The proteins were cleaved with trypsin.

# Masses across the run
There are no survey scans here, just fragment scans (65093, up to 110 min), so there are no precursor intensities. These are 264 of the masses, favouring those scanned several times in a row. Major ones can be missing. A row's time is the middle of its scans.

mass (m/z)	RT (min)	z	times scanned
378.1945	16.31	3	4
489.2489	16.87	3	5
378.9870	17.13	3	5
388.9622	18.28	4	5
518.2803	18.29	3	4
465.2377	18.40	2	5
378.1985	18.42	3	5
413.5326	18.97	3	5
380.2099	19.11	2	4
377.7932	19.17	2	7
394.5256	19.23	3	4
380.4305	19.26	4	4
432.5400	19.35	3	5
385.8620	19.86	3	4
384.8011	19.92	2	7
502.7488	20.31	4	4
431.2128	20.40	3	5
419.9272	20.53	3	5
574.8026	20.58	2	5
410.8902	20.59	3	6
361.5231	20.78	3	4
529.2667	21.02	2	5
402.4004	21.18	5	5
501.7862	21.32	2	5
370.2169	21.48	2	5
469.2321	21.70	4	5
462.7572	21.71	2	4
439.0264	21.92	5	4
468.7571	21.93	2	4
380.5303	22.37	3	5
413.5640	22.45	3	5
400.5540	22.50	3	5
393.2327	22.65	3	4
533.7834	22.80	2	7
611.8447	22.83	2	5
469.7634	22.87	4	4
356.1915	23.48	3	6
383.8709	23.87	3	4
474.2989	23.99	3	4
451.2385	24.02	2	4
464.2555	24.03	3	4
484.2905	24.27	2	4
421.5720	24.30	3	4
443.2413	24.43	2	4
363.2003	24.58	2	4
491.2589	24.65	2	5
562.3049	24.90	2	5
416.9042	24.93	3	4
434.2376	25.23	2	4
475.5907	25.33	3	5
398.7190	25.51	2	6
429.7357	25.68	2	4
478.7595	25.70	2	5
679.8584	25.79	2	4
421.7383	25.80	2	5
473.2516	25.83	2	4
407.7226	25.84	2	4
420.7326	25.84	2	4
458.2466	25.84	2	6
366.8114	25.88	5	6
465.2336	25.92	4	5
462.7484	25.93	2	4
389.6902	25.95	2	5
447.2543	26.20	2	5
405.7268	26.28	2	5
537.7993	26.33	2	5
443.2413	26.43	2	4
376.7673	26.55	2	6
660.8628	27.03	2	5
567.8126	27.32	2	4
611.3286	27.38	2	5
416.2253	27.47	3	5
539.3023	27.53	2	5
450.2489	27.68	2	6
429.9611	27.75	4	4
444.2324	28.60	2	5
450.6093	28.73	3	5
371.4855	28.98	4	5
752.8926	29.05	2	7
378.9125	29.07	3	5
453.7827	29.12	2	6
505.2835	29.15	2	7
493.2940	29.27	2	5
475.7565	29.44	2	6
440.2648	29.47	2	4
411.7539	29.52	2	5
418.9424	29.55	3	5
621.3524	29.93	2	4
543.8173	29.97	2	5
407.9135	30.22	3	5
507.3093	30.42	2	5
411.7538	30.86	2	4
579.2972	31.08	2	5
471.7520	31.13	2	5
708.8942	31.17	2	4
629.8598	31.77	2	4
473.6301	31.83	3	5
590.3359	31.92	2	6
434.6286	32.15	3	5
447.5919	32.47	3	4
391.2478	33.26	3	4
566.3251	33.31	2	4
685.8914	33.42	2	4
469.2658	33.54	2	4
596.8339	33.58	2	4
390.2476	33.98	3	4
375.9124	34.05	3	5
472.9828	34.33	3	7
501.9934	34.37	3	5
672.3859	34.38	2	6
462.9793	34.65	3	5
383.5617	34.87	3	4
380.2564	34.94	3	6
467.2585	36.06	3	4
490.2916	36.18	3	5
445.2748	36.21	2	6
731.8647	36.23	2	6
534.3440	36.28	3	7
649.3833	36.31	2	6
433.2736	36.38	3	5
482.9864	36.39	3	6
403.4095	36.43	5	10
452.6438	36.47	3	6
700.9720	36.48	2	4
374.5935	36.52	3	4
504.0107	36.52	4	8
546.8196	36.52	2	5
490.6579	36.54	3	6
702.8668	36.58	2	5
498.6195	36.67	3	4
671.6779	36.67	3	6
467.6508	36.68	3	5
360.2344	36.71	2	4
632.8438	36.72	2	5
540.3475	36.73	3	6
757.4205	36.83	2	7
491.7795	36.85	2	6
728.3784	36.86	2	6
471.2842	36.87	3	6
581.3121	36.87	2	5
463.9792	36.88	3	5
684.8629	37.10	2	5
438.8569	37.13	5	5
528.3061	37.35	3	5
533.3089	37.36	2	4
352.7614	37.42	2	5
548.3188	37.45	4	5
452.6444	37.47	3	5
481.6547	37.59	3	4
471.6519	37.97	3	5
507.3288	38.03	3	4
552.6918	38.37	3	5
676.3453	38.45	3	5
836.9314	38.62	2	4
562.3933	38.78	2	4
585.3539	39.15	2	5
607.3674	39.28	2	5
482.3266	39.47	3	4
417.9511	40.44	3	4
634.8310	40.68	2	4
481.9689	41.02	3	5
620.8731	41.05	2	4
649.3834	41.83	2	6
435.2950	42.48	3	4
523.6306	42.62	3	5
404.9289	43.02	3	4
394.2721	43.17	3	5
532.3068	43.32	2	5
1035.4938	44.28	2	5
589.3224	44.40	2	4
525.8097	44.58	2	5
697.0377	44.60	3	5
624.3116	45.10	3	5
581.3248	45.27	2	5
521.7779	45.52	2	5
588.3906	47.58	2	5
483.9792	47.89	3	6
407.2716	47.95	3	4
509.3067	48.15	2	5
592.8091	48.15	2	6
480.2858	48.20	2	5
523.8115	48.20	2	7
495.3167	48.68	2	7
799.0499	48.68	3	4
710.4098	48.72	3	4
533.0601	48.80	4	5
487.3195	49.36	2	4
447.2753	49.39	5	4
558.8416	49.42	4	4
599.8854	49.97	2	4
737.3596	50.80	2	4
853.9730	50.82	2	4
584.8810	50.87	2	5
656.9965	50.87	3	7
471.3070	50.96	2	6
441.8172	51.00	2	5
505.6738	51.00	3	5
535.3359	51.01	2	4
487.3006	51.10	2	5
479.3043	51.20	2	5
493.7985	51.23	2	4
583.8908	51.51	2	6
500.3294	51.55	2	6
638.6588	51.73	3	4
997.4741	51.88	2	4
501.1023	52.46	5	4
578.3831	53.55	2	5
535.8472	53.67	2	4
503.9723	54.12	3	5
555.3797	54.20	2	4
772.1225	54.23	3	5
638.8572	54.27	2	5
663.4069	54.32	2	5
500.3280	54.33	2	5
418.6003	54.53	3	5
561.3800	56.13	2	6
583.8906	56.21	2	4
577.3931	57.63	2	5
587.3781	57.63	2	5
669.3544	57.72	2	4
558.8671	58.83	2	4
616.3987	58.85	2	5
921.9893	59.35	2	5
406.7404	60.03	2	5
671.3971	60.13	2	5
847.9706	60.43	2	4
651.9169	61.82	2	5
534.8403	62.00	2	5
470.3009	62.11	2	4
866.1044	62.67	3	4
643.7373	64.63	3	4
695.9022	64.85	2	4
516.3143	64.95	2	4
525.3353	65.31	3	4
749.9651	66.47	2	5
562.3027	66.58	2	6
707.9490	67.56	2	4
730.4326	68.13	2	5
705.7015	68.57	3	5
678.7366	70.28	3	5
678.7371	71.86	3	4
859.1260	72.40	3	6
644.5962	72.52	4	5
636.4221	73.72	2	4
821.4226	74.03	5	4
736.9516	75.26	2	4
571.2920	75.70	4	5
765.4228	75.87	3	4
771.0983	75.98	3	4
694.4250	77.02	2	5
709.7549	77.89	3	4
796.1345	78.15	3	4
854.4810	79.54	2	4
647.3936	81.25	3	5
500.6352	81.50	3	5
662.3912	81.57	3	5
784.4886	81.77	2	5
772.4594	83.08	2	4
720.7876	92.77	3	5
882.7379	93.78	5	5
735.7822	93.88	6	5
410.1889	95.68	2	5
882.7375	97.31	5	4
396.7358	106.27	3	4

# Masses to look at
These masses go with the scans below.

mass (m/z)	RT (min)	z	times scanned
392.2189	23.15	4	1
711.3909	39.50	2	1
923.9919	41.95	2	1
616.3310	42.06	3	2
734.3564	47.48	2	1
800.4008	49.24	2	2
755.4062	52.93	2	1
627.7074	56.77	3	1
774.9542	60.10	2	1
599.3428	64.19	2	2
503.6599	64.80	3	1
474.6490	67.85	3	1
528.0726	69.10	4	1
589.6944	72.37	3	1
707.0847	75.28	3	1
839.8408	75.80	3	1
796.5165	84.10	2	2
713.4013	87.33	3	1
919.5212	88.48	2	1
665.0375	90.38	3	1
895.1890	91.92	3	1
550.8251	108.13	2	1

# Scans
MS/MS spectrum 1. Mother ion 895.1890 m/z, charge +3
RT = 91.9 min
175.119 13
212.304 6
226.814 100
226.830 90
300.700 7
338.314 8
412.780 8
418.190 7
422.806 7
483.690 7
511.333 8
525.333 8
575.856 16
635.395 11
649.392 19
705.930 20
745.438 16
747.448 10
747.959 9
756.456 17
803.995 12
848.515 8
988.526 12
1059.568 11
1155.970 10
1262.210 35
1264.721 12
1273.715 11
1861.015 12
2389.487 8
Assignment: [+304.2071]-K[+304.2071]SPQTFLTLAELTEIIDR (confidence 99%)
Matched peaks: y1 at 175.119, b2++ at 412.780, b4++ at 525.333, b5++ at 575.856, b6++ at 649.392, b7++ at 705.930, b8-H2O++ at 747.448, b8++ at 756.456, b9-H2O++ at 803.995, b10++ at 848.515, y8 at 988.526, y9 at 1059.568

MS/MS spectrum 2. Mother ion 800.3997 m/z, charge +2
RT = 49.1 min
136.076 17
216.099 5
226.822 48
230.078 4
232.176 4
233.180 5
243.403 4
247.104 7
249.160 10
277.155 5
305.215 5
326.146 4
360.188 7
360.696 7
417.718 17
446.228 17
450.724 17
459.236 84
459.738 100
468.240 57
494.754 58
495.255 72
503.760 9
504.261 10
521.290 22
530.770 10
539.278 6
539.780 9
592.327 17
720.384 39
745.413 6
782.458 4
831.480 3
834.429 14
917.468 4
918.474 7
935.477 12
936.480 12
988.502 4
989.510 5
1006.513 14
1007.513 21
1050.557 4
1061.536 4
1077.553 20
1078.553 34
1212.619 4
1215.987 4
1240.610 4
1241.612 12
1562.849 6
Assignment: [+304.2071]-TDAQNTAAYIGNG (confidence 99%)
Matched peaks: imm Y at 136.076, y3-NH3 at 230.078, y3 at 247.104, whole tag at 305.215, y4 at 360.188, b2 at 521.290, b3 at 592.327, b4 at 720.384, b5 at 834.429, b6-H2O at 917.468, b6 at 935.477, b6 13C at 936.480, b7-H2O at 988.502, b7 at 1006.513, b8 at 1077.553, a9 at 1212.619, b9 at 1240.610

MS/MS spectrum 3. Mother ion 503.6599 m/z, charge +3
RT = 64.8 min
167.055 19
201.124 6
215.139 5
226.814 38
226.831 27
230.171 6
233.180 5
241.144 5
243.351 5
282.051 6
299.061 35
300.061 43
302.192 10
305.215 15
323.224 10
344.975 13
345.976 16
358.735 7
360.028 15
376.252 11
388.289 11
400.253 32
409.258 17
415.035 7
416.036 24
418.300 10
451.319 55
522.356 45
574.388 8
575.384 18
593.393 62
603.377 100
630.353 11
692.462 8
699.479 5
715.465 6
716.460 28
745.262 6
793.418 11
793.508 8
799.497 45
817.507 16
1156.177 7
Assignment: [+304.2071]-AAGVLTVAAK[+304.2071] (confidence 99%)
Matched peaks: int(TV) at 201.124, int(LT) at 215.139, whole tag at 305.215, b1 at 376.252, y1 at 451.319, y2 at 522.356, y3-H2O at 575.384, y3 at 593.393, b4 at 603.377, y4 at 692.462, b5 at 716.460, y5 at 793.508, b6-H2O at 799.497, b6 at 817.507

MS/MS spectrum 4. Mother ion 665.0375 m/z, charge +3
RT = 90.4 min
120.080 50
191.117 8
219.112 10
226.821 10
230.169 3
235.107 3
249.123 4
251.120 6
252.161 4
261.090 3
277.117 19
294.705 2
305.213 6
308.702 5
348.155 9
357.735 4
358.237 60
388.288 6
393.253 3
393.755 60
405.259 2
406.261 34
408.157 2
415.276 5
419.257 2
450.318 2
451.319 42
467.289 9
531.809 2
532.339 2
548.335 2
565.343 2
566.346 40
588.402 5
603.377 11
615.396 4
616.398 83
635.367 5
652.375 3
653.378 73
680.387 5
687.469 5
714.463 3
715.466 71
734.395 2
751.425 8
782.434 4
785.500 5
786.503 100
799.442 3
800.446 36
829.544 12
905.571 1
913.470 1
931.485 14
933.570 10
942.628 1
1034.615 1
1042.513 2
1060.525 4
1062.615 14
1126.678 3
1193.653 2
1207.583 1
Assignment: [+304.2071]-TPLVAFEMFSDK[+304.2071] (confidence 99%)
Matched peaks: imm F at 120.080, int(AF-CO) at 191.117, int(AF) at 219.112, int(FS) at 235.107, int(FE-CO) at 249.123, int(EM) at 261.090, int(FE) at 277.117, whole tag at 305.213, int(AFE) at 348.155, b1 at 406.261, int(FEM) at 408.157, y1 at 451.319, y2-H2O at 548.335, y2 at 566.346, a3 at 588.402, b3 at 616.398, y3-H2O at 635.367, y3 at 653.378, a4 at 687.469, b4 at 715.466, y4-H2O at 782.434, b5 at 786.503, y4 at 800.446, a6 at 905.571, y5-H2O at 913.470, y5 at 931.485, b6 at 933.570, a7 at 1034.615, y6-H2O at 1042.513, y6 at 1060.525, b7 at 1062.615, b8 at 1193.653
Probably mixed in: [+304.2071]-NLALLLDSVANDK[+304.2071] (3+, m/z 665.40): b2 at 532.339, b3 at 603.377, y3 at 680.387, y4 at 751.425, b5 at 829.544, b6 at 942.628

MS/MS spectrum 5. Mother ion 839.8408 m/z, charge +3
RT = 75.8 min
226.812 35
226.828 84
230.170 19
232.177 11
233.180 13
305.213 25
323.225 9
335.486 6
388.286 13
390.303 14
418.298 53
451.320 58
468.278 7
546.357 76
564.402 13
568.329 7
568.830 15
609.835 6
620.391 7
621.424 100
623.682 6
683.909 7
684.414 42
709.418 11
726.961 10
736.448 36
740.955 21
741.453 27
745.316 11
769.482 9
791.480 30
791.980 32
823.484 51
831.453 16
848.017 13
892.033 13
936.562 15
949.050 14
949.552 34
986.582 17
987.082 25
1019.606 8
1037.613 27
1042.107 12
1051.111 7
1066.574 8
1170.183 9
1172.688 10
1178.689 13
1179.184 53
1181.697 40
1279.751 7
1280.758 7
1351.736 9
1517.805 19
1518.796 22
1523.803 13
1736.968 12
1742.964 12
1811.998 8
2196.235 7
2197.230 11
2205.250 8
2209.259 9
Assignment: [+304.2071]-LQPYK[+304.2071]EITLSN[+0.9840]GLK[+304.2071] (confidence 99%)
Matched peaks: whole tag at 305.213, a1 at 390.303, b1 at 418.298, y1 at 451.320, b2 at 546.357, y2 at 564.402, y3 at 621.424, b6++ at 684.414, y4 at 736.448, b7++ at 740.955, b7++ 13C at 741.453, b8++ at 791.480, b8++ 13C at 791.980, y5 at 823.484, b9++ at 848.017, y6 at 936.562, b11++ at 949.050, y12++ at 986.582, y12++ 13C at 987.082, y7-H2O at 1019.606, y7 at 1037.613, y13-NH3++ at 1042.107, y9 at 1279.751, y9 13C at 1280.758

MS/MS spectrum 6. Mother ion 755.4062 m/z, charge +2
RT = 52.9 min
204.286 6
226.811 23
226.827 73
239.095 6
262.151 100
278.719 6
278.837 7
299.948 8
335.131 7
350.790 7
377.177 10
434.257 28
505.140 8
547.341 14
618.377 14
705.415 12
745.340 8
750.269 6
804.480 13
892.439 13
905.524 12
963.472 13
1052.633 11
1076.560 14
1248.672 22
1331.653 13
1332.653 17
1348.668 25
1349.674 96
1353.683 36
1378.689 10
Assignment: [+304.2071]-Q[+0.9840]LASVTVEDSR (confidence 99%)
Matched peaks: y2 at 262.151, y3 at 377.177, b1 at 434.257, b2 at 547.341, b3 at 618.377, b4 at 705.415, b5 at 804.480, y8 at 892.439, b6 at 905.524, y9 at 963.472, y10 at 1076.560, b9 at 1248.672

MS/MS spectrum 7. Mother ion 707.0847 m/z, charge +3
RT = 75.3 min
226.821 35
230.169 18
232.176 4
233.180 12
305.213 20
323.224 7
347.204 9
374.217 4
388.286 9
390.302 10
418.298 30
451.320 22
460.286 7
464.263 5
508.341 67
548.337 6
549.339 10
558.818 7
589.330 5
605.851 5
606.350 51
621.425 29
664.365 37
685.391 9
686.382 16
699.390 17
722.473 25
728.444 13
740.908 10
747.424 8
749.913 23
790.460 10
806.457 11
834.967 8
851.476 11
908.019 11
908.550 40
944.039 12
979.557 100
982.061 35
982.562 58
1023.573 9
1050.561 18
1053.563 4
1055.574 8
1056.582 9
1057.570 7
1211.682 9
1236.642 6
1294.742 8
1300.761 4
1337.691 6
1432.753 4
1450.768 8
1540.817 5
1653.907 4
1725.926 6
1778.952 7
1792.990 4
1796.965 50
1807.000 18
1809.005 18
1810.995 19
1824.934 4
Assignment: [+304.2071]-LMDK[+304.2071]DWTIGK[+304.2071] (confidence 99%)
Matched peaks: whole tag at 305.213, a1 at 390.302, b1 at 418.298, y1 at 451.320, y2 at 508.341, int(DK[+304.2071]) at 548.337, b2 at 549.339, b5++ at 606.350, y3 at 621.425, b3 at 664.365, b6++ at 699.390, y4 at 722.473, y7++ at 728.444, b7-H2O++ at 740.908, b7++ at 749.913, b8++ at 806.457, b9++ at 834.967, y9++ at 851.476, y5 at 908.550, y6 at 1023.573, b5 at 1211.682

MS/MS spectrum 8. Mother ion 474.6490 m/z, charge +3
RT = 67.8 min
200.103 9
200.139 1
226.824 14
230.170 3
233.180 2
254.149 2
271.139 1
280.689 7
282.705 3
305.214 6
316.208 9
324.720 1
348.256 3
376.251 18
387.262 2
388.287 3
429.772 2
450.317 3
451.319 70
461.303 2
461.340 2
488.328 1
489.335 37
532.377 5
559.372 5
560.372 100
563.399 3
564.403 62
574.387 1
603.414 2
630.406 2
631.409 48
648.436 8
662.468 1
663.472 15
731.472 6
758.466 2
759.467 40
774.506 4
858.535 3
Assignment: [+304.2071]-ALAAQVLK[+304.2071] (confidence 99%)
Matched peaks: int(AQ) at 200.103, int(AAQ) at 271.139, y2++ at 282.705, whole tag at 305.214, a1 at 348.256, b1 at 376.251, y1 at 451.319, a2 at 461.340, b2 at 489.335, a3 at 532.377, b3 at 560.372, y2 at 564.403, a4 at 603.414, b4 at 631.409, y3 at 663.472, a5 at 731.472, b5 at 759.467, y4-NH3 at 774.506, b6 at 858.535

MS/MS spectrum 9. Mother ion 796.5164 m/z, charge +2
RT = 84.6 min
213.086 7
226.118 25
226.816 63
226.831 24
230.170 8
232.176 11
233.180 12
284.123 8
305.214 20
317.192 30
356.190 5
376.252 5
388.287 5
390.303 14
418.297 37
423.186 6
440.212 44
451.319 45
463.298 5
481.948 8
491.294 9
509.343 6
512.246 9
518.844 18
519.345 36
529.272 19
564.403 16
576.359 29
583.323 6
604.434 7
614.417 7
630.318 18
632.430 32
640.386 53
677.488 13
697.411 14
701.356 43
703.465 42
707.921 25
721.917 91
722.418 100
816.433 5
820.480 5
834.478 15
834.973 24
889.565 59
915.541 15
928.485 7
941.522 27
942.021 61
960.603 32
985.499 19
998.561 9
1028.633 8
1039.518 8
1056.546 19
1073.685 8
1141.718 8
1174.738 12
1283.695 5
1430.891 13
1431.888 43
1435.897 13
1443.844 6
Assignment: [+304.2071]-LTPEGLILK[+304.2071] (confidence 70%)
Matched peaks: whole tag at 305.214, a1 at 390.303, b1 at 418.297, y1 at 451.319, b2 at 519.345, y2 at 564.403, y3 at 677.488, b6 at 915.541, b7 at 1028.633, y7 at 1073.685, b8 at 1141.718, y8 at 1174.738

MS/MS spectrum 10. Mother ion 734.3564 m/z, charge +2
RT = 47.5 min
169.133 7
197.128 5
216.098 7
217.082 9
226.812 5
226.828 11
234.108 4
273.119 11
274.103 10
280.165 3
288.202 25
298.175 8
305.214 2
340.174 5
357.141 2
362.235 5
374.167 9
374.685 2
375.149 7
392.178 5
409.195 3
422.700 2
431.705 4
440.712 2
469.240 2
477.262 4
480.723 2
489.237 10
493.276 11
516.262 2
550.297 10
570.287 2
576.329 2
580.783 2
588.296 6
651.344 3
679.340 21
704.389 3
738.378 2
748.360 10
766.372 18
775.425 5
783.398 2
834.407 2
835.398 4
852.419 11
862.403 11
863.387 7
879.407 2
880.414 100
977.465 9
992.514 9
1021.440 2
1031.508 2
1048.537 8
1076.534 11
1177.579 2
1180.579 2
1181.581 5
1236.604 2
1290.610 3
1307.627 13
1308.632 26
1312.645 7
Assignment: [+304.2071]-GMGESNPVTGNT (confidence 99%)
Matched peaks: int(PV-CO) at 169.133, int(PV) at 197.128, y2-H2O at 216.098, y2-NH3 at 217.082, y2 at 234.108, y3-H2O at 273.119, y3-NH3 at 274.103, int(PVT-H2O) at 280.165, int(PVT) at 298.175, whole tag at 305.214, b1 at 362.235, y4-H2O at 374.167, y4-NH3 at 375.149, y4 at 392.178, int(PVTGN) at 469.240, b2 at 493.276, b3 at 550.297, y6-H2O at 570.287, y6 at 588.296, a4 at 651.344, b4 at 679.340, a5 at 738.378, b5-H2O at 748.360, b5 at 766.372, a6 at 852.419, b6-H2O at 862.403, b6-NH3 at 863.387, b6 at 880.414, b7 at 977.465, a8 at 1048.537, b8 at 1076.534, b9 at 1177.579

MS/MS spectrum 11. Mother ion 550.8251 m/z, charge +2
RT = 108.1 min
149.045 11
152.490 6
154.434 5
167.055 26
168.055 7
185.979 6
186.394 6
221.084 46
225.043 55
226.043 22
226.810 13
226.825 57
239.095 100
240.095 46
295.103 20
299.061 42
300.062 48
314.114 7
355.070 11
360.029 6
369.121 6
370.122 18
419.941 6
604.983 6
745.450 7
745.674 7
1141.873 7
Assignment: none found

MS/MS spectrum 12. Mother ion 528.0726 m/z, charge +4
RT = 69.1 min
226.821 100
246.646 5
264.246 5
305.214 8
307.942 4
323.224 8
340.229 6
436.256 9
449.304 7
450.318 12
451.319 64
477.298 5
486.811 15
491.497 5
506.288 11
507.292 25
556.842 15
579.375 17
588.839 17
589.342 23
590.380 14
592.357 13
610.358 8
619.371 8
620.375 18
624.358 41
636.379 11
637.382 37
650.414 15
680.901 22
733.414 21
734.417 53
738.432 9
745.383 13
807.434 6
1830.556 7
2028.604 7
Assignment: [+304.2071]-RVLALDM[+15.9949]GALVAGAK[+304.2071] (confidence 99%)
Matched peaks: whole tag at 305.214, y1 at 451.319, b6++ at 486.811, y3 at 579.375, b8++ at 588.839, b8++ 13C at 589.342, b9++ at 624.358, y4 at 650.414, b10++ at 680.901

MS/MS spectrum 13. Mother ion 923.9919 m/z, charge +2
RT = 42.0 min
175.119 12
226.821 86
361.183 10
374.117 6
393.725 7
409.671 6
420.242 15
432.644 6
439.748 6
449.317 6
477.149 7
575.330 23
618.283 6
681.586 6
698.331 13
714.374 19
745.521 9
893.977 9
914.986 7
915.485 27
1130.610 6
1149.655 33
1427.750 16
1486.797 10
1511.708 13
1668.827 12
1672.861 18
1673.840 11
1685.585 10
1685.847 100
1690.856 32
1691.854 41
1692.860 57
Assignment: [+304.2071]-DYDK[+304.2071]VQEADR (confidence 98%)
Matched peaks: y1 at 175.119, y3 at 361.183, b1 at 420.242, y7++ at 575.330, y5 at 618.283, b3 at 698.331, y9++ at 714.374, precursor-H2O++ at 914.986, precursor-NH3++ at 915.485, y7 at 1149.655, y9 at 1427.750, b7 at 1486.797, b9 at 1672.861

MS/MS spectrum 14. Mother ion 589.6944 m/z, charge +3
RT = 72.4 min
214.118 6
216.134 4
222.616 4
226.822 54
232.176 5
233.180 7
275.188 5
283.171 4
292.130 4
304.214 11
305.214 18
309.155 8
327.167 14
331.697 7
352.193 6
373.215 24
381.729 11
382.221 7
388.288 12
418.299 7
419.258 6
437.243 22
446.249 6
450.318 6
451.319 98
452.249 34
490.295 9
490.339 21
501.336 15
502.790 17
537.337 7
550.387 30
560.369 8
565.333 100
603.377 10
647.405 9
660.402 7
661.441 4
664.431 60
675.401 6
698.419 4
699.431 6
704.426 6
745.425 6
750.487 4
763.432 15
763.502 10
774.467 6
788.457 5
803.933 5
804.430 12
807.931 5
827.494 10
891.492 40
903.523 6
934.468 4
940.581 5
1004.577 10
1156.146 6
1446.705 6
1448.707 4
Assignment: [+304.2071]-M[+15.9949]LPTQLVNVK[+304.2071] (confidence 99%)
Matched peaks: int(VN) at 214.118, whole tag at 305.214, int(PTQ-H2O) at 309.155, int(PTQ) at 327.167, y1 at 451.319, b1 at 452.249, b2-CH4SO at 501.336, a2 at 537.337, y2 at 550.387, b2 at 565.333, y3-NH3 at 647.405, y3 at 664.431, b4-CH4SO at 699.431, b4-H2O at 745.425, b4 at 763.432, y4 at 763.502, b5-CH4SO at 827.494, b5 at 891.492, b6-CH4SO at 940.581, b6 at 1004.577

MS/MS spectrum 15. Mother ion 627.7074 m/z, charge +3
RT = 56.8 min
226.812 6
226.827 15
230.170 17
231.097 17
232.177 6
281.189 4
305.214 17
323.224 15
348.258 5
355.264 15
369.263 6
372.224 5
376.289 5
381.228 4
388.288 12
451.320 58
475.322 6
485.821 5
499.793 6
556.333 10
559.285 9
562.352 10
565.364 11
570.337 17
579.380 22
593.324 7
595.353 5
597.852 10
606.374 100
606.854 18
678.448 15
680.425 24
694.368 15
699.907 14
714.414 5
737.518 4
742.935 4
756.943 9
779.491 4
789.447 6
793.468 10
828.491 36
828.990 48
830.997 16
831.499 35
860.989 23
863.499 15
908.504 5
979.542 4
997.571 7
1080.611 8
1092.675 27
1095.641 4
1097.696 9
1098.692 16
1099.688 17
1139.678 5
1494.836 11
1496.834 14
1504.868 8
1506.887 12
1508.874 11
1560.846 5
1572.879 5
Assignment: [+304.2071]-K[+304.2071]M[+15.9949]GFDLNK[+304.2071] (confidence 90%)
Matched peaks: whole tag at 305.214, b1++ at 369.263, y1 at 451.320, y2 at 565.364, precursor-CH4SO+++ at 606.374, y3 at 678.448, b1 at 737.518, y4 at 793.468, y6 at 997.571, b5-CH4SO at 1139.678

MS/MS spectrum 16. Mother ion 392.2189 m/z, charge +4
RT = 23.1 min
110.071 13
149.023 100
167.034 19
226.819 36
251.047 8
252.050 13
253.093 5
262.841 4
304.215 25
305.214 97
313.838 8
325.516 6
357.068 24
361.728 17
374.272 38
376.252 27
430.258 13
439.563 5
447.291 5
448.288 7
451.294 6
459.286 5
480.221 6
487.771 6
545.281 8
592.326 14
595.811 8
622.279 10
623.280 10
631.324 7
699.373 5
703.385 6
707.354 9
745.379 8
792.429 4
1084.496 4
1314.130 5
Assignment: [+304.2071]-ATDDHN[+0.9840]K[+304.2071]R (confidence 99%)
Matched peaks: imm H at 110.071, y2++ at 304.215, whole tag at 305.214, y5+++ at 325.516, y3++ at 361.728, b1 at 376.252, y4++ at 430.258, b2-H2O at 459.286, b6++ at 480.221, y5++ at 487.771, y6++ at 545.281, b3 at 592.326, y7++ at 595.811, b4 at 707.354

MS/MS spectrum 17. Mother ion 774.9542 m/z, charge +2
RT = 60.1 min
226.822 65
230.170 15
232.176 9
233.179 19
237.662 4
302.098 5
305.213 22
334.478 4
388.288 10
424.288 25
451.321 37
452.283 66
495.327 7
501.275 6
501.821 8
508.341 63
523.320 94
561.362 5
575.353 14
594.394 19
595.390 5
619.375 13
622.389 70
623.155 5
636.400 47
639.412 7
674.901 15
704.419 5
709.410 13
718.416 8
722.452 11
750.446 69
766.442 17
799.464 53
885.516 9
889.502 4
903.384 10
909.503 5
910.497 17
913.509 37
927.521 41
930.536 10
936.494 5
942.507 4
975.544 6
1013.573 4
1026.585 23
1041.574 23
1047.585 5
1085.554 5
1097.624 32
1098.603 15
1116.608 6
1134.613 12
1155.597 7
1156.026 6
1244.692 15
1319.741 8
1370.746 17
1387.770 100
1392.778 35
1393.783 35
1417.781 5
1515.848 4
Assignment: [+304.2071]-FAVQYQGK[+304.2071] (confidence 99%)
Matched peaks: whole tag at 305.213, a1 at 424.288, y1 at 451.321, b1 at 452.283, a2 at 495.327, y2 at 508.341, b2 at 523.320, a3 at 594.394, y3-NH3 at 619.375, b3 at 622.389, y3 at 636.400, a4 at 722.452, b4 at 750.446, precursor-NH3++ at 766.442, y4 at 799.464, a5 at 885.516, y5-NH3 at 910.497, b5 at 913.509, y5 at 927.521, a6 at 1013.573, y6 at 1026.585, b6 at 1041.574, y7 at 1097.624

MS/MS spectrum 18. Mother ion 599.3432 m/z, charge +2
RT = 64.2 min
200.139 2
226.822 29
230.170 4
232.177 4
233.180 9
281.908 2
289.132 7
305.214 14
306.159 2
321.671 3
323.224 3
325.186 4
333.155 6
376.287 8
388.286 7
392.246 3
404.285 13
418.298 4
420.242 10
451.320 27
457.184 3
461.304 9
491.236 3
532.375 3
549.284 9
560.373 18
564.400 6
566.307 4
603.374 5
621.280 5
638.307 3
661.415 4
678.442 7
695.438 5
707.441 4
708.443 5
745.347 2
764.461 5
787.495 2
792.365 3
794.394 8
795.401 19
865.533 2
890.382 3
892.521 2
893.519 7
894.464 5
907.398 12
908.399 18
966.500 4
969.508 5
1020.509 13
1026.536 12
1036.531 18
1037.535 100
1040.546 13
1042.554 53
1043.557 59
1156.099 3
Assignment: [+304.2071]-VGVFGQMR (confidence 90%)
Matched peaks: y2-NH3 at 289.132, whole tag at 305.214, y2 at 306.159, a1 at 376.287, b1 at 404.285, b2 at 461.304, y4 at 491.236, a3 at 532.375, b3 at 560.373, y5-NH3 at 621.280, y5 at 638.307, b4 at 707.441, b5 at 764.461, y7 at 794.394, b6 at 892.521

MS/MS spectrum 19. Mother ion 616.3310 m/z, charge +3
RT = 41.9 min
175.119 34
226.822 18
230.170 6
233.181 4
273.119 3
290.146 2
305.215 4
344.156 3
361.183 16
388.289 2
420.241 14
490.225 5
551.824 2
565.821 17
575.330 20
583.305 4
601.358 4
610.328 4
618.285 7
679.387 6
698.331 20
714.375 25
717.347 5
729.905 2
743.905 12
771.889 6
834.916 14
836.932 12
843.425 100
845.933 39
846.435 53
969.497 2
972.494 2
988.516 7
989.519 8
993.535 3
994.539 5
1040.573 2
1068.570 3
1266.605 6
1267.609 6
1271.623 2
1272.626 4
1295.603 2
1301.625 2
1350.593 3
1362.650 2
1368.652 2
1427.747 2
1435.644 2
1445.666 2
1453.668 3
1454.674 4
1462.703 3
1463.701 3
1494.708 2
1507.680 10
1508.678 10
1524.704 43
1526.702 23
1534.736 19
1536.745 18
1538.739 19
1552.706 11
The same neutral mass as scan 13, at another charge and at about the same time. Recurring here: that scan's b1, b3, y1, y3, y5, y7++, y9 and y9++.
Assignment: [+304.2071]-DYDK[+304.2071]VQEADR (confidence 99%)
Matched peaks: y1 at 175.119, y2-NH3 at 273.119, y2 at 290.146, whole tag at 305.215, y3-NH3 at 344.156, y3 at 361.183, b1 at 420.241, y4 at 490.225, b4++ at 565.821, y7++ at 575.330, b2 at 583.305, precursor-H2O+++ at 610.328, y5 at 618.285, b6++ at 679.387, b3 at 698.331, y9++ at 714.375, y6 at 717.347, b7++ at 743.905, b9++ at 836.932, y9 at 1427.747

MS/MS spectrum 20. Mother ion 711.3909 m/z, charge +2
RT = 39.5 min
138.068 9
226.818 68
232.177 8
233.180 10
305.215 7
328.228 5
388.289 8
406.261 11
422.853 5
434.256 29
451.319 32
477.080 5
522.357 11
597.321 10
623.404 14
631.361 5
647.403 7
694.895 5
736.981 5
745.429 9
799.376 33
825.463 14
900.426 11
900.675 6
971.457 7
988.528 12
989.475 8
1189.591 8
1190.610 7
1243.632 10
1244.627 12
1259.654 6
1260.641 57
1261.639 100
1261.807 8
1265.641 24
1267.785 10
Assignment: [+304.2071]-EYSDTAK[+304.2071] (confidence 99%)
Matched peaks: whole tag at 305.215, a1 at 406.261, b1 at 434.256, y1 at 451.319, y2 at 522.357, b2 at 597.321, y3 at 623.404, b4 at 799.376, y5 at 825.463, b5 at 900.426, b6 at 971.457, y6 at 988.528

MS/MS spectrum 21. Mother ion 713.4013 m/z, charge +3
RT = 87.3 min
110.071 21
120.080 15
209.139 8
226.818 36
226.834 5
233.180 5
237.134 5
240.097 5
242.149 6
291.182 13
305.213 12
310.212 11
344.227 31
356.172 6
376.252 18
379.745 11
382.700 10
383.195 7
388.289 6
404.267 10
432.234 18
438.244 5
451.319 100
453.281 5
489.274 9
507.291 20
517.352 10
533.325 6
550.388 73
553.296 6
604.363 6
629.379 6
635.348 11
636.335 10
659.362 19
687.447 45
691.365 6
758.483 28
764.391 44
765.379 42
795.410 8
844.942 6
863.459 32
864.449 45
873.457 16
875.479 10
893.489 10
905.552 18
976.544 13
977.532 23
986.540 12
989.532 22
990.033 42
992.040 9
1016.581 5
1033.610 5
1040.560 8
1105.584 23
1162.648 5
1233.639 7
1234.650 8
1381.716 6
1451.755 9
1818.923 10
Assignment: [+304.2071]-AMQEVLQQFAHVK[+304.2071] at M+1 (confidence 90%)
Matched peaks: imm H at 110.071, imm F at 120.080, int(HV-CO) at 209.139, int(HV) at 237.134, int(LQ) at 242.149, whole tag at 305.213, y3++ at 344.227, int(FAH) at 356.172, b1 at 376.252, y4++ at 379.745, y1 at 451.319, y5++ at 453.281, b2 at 507.291, y2 at 550.388, b3 at 635.348, y3 at 687.447, y4 at 758.483, b4 at 764.391, b5 at 863.459, y5 at 905.552, b6 at 976.544, y6-NH3 at 1016.581, y6 at 1033.610
Probably mixed in: [+304.2071]-LDTTGTFILVDHSIFR (3+, m/z 713.73): b2 at 533.325, y5 at 659.362, y7 at 873.457, b6 at 893.489, y8 at 986.540, b7 at 1040.560

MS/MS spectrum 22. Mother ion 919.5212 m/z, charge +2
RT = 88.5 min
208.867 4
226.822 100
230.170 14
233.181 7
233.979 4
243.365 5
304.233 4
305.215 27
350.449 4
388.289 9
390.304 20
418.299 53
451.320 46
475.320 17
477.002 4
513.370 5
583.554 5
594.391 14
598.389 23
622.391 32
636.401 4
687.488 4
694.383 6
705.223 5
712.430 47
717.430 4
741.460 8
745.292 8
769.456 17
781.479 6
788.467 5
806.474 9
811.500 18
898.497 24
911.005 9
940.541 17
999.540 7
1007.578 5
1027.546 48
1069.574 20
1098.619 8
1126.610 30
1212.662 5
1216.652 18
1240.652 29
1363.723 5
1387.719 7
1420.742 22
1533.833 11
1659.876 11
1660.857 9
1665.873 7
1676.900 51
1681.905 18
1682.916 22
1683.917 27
Assignment: [+304.2071]-LGFFEEVNFK[+304.2071] (confidence 99%)
Matched peaks: whole tag at 305.215, a1 at 390.304, b1 at 418.299, y1 at 451.320, b2 at 475.320, a3 at 594.391, y2 at 598.389, b3 at 622.391, y3 at 712.430, a4 at 741.460, b4 at 769.456, y4 at 811.500, b5 at 898.497, precursor-NH3++ at 911.005, y5 at 940.541, a6 at 999.540, b6 at 1027.546, a7 at 1098.619, b7 at 1126.610, a8 at 1212.662, y7 at 1216.652, b8 at 1240.652, y8 at 1363.723, b9 at 1387.719, y9 at 1420.742

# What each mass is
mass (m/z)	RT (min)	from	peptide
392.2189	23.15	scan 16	[+304.2071]-ATDDHN[+0.9840]K[+304.2071]R
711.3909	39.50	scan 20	[+304.2071]-EYSDTAK[+304.2071]
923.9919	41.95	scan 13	[+304.2071]-DYDK[+304.2071]VQEADR
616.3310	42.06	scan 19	[+304.2071]-DYDK[+304.2071]VQEADR
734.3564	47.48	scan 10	[+304.2071]-GMGESNPVTGNT
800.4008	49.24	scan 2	[+304.2071]-TDAQNTAAYIGNG
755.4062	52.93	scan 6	[+304.2071]-Q[+0.9840]LASVTVEDSR
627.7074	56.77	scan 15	[+304.2071]-K[+304.2071]M[+15.9949]GFDLNK[+304.2071]
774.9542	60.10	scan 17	[+304.2071]-FAVQYQGK[+304.2071]
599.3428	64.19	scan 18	[+304.2071]-VGVFGQMR
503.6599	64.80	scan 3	[+304.2071]-AAGVLTVAAK[+304.2071]
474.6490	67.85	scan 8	[+304.2071]-ALAAQVLK[+304.2071]
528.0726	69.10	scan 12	[+304.2071]-RVLALDM[+15.9949]GALVAGAK[+304.2071]
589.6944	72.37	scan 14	[+304.2071]-M[+15.9949]LPTQLVNVK[+304.2071]
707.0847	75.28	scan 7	[+304.2071]-LMDK[+304.2071]DWTIGK[+304.2071]
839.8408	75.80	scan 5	[+304.2071]-LQPYK[+304.2071]EITLSN[+0.9840]GLK[+304.2071]
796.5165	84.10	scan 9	[+304.2071]-LTPEGLILK[+304.2071] (uncertain)
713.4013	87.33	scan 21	[+304.2071]-AMQEVLQQFAHVK[+304.2071] at M+1
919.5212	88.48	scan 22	[+304.2071]-LGFFEEVNFK[+304.2071]
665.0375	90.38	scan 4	[+304.2071]-TPLVAFEMFSDK[+304.2071]
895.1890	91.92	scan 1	[+304.2071]-K[+304.2071]SPQTFLTLAELTEIIDR
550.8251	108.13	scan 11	no label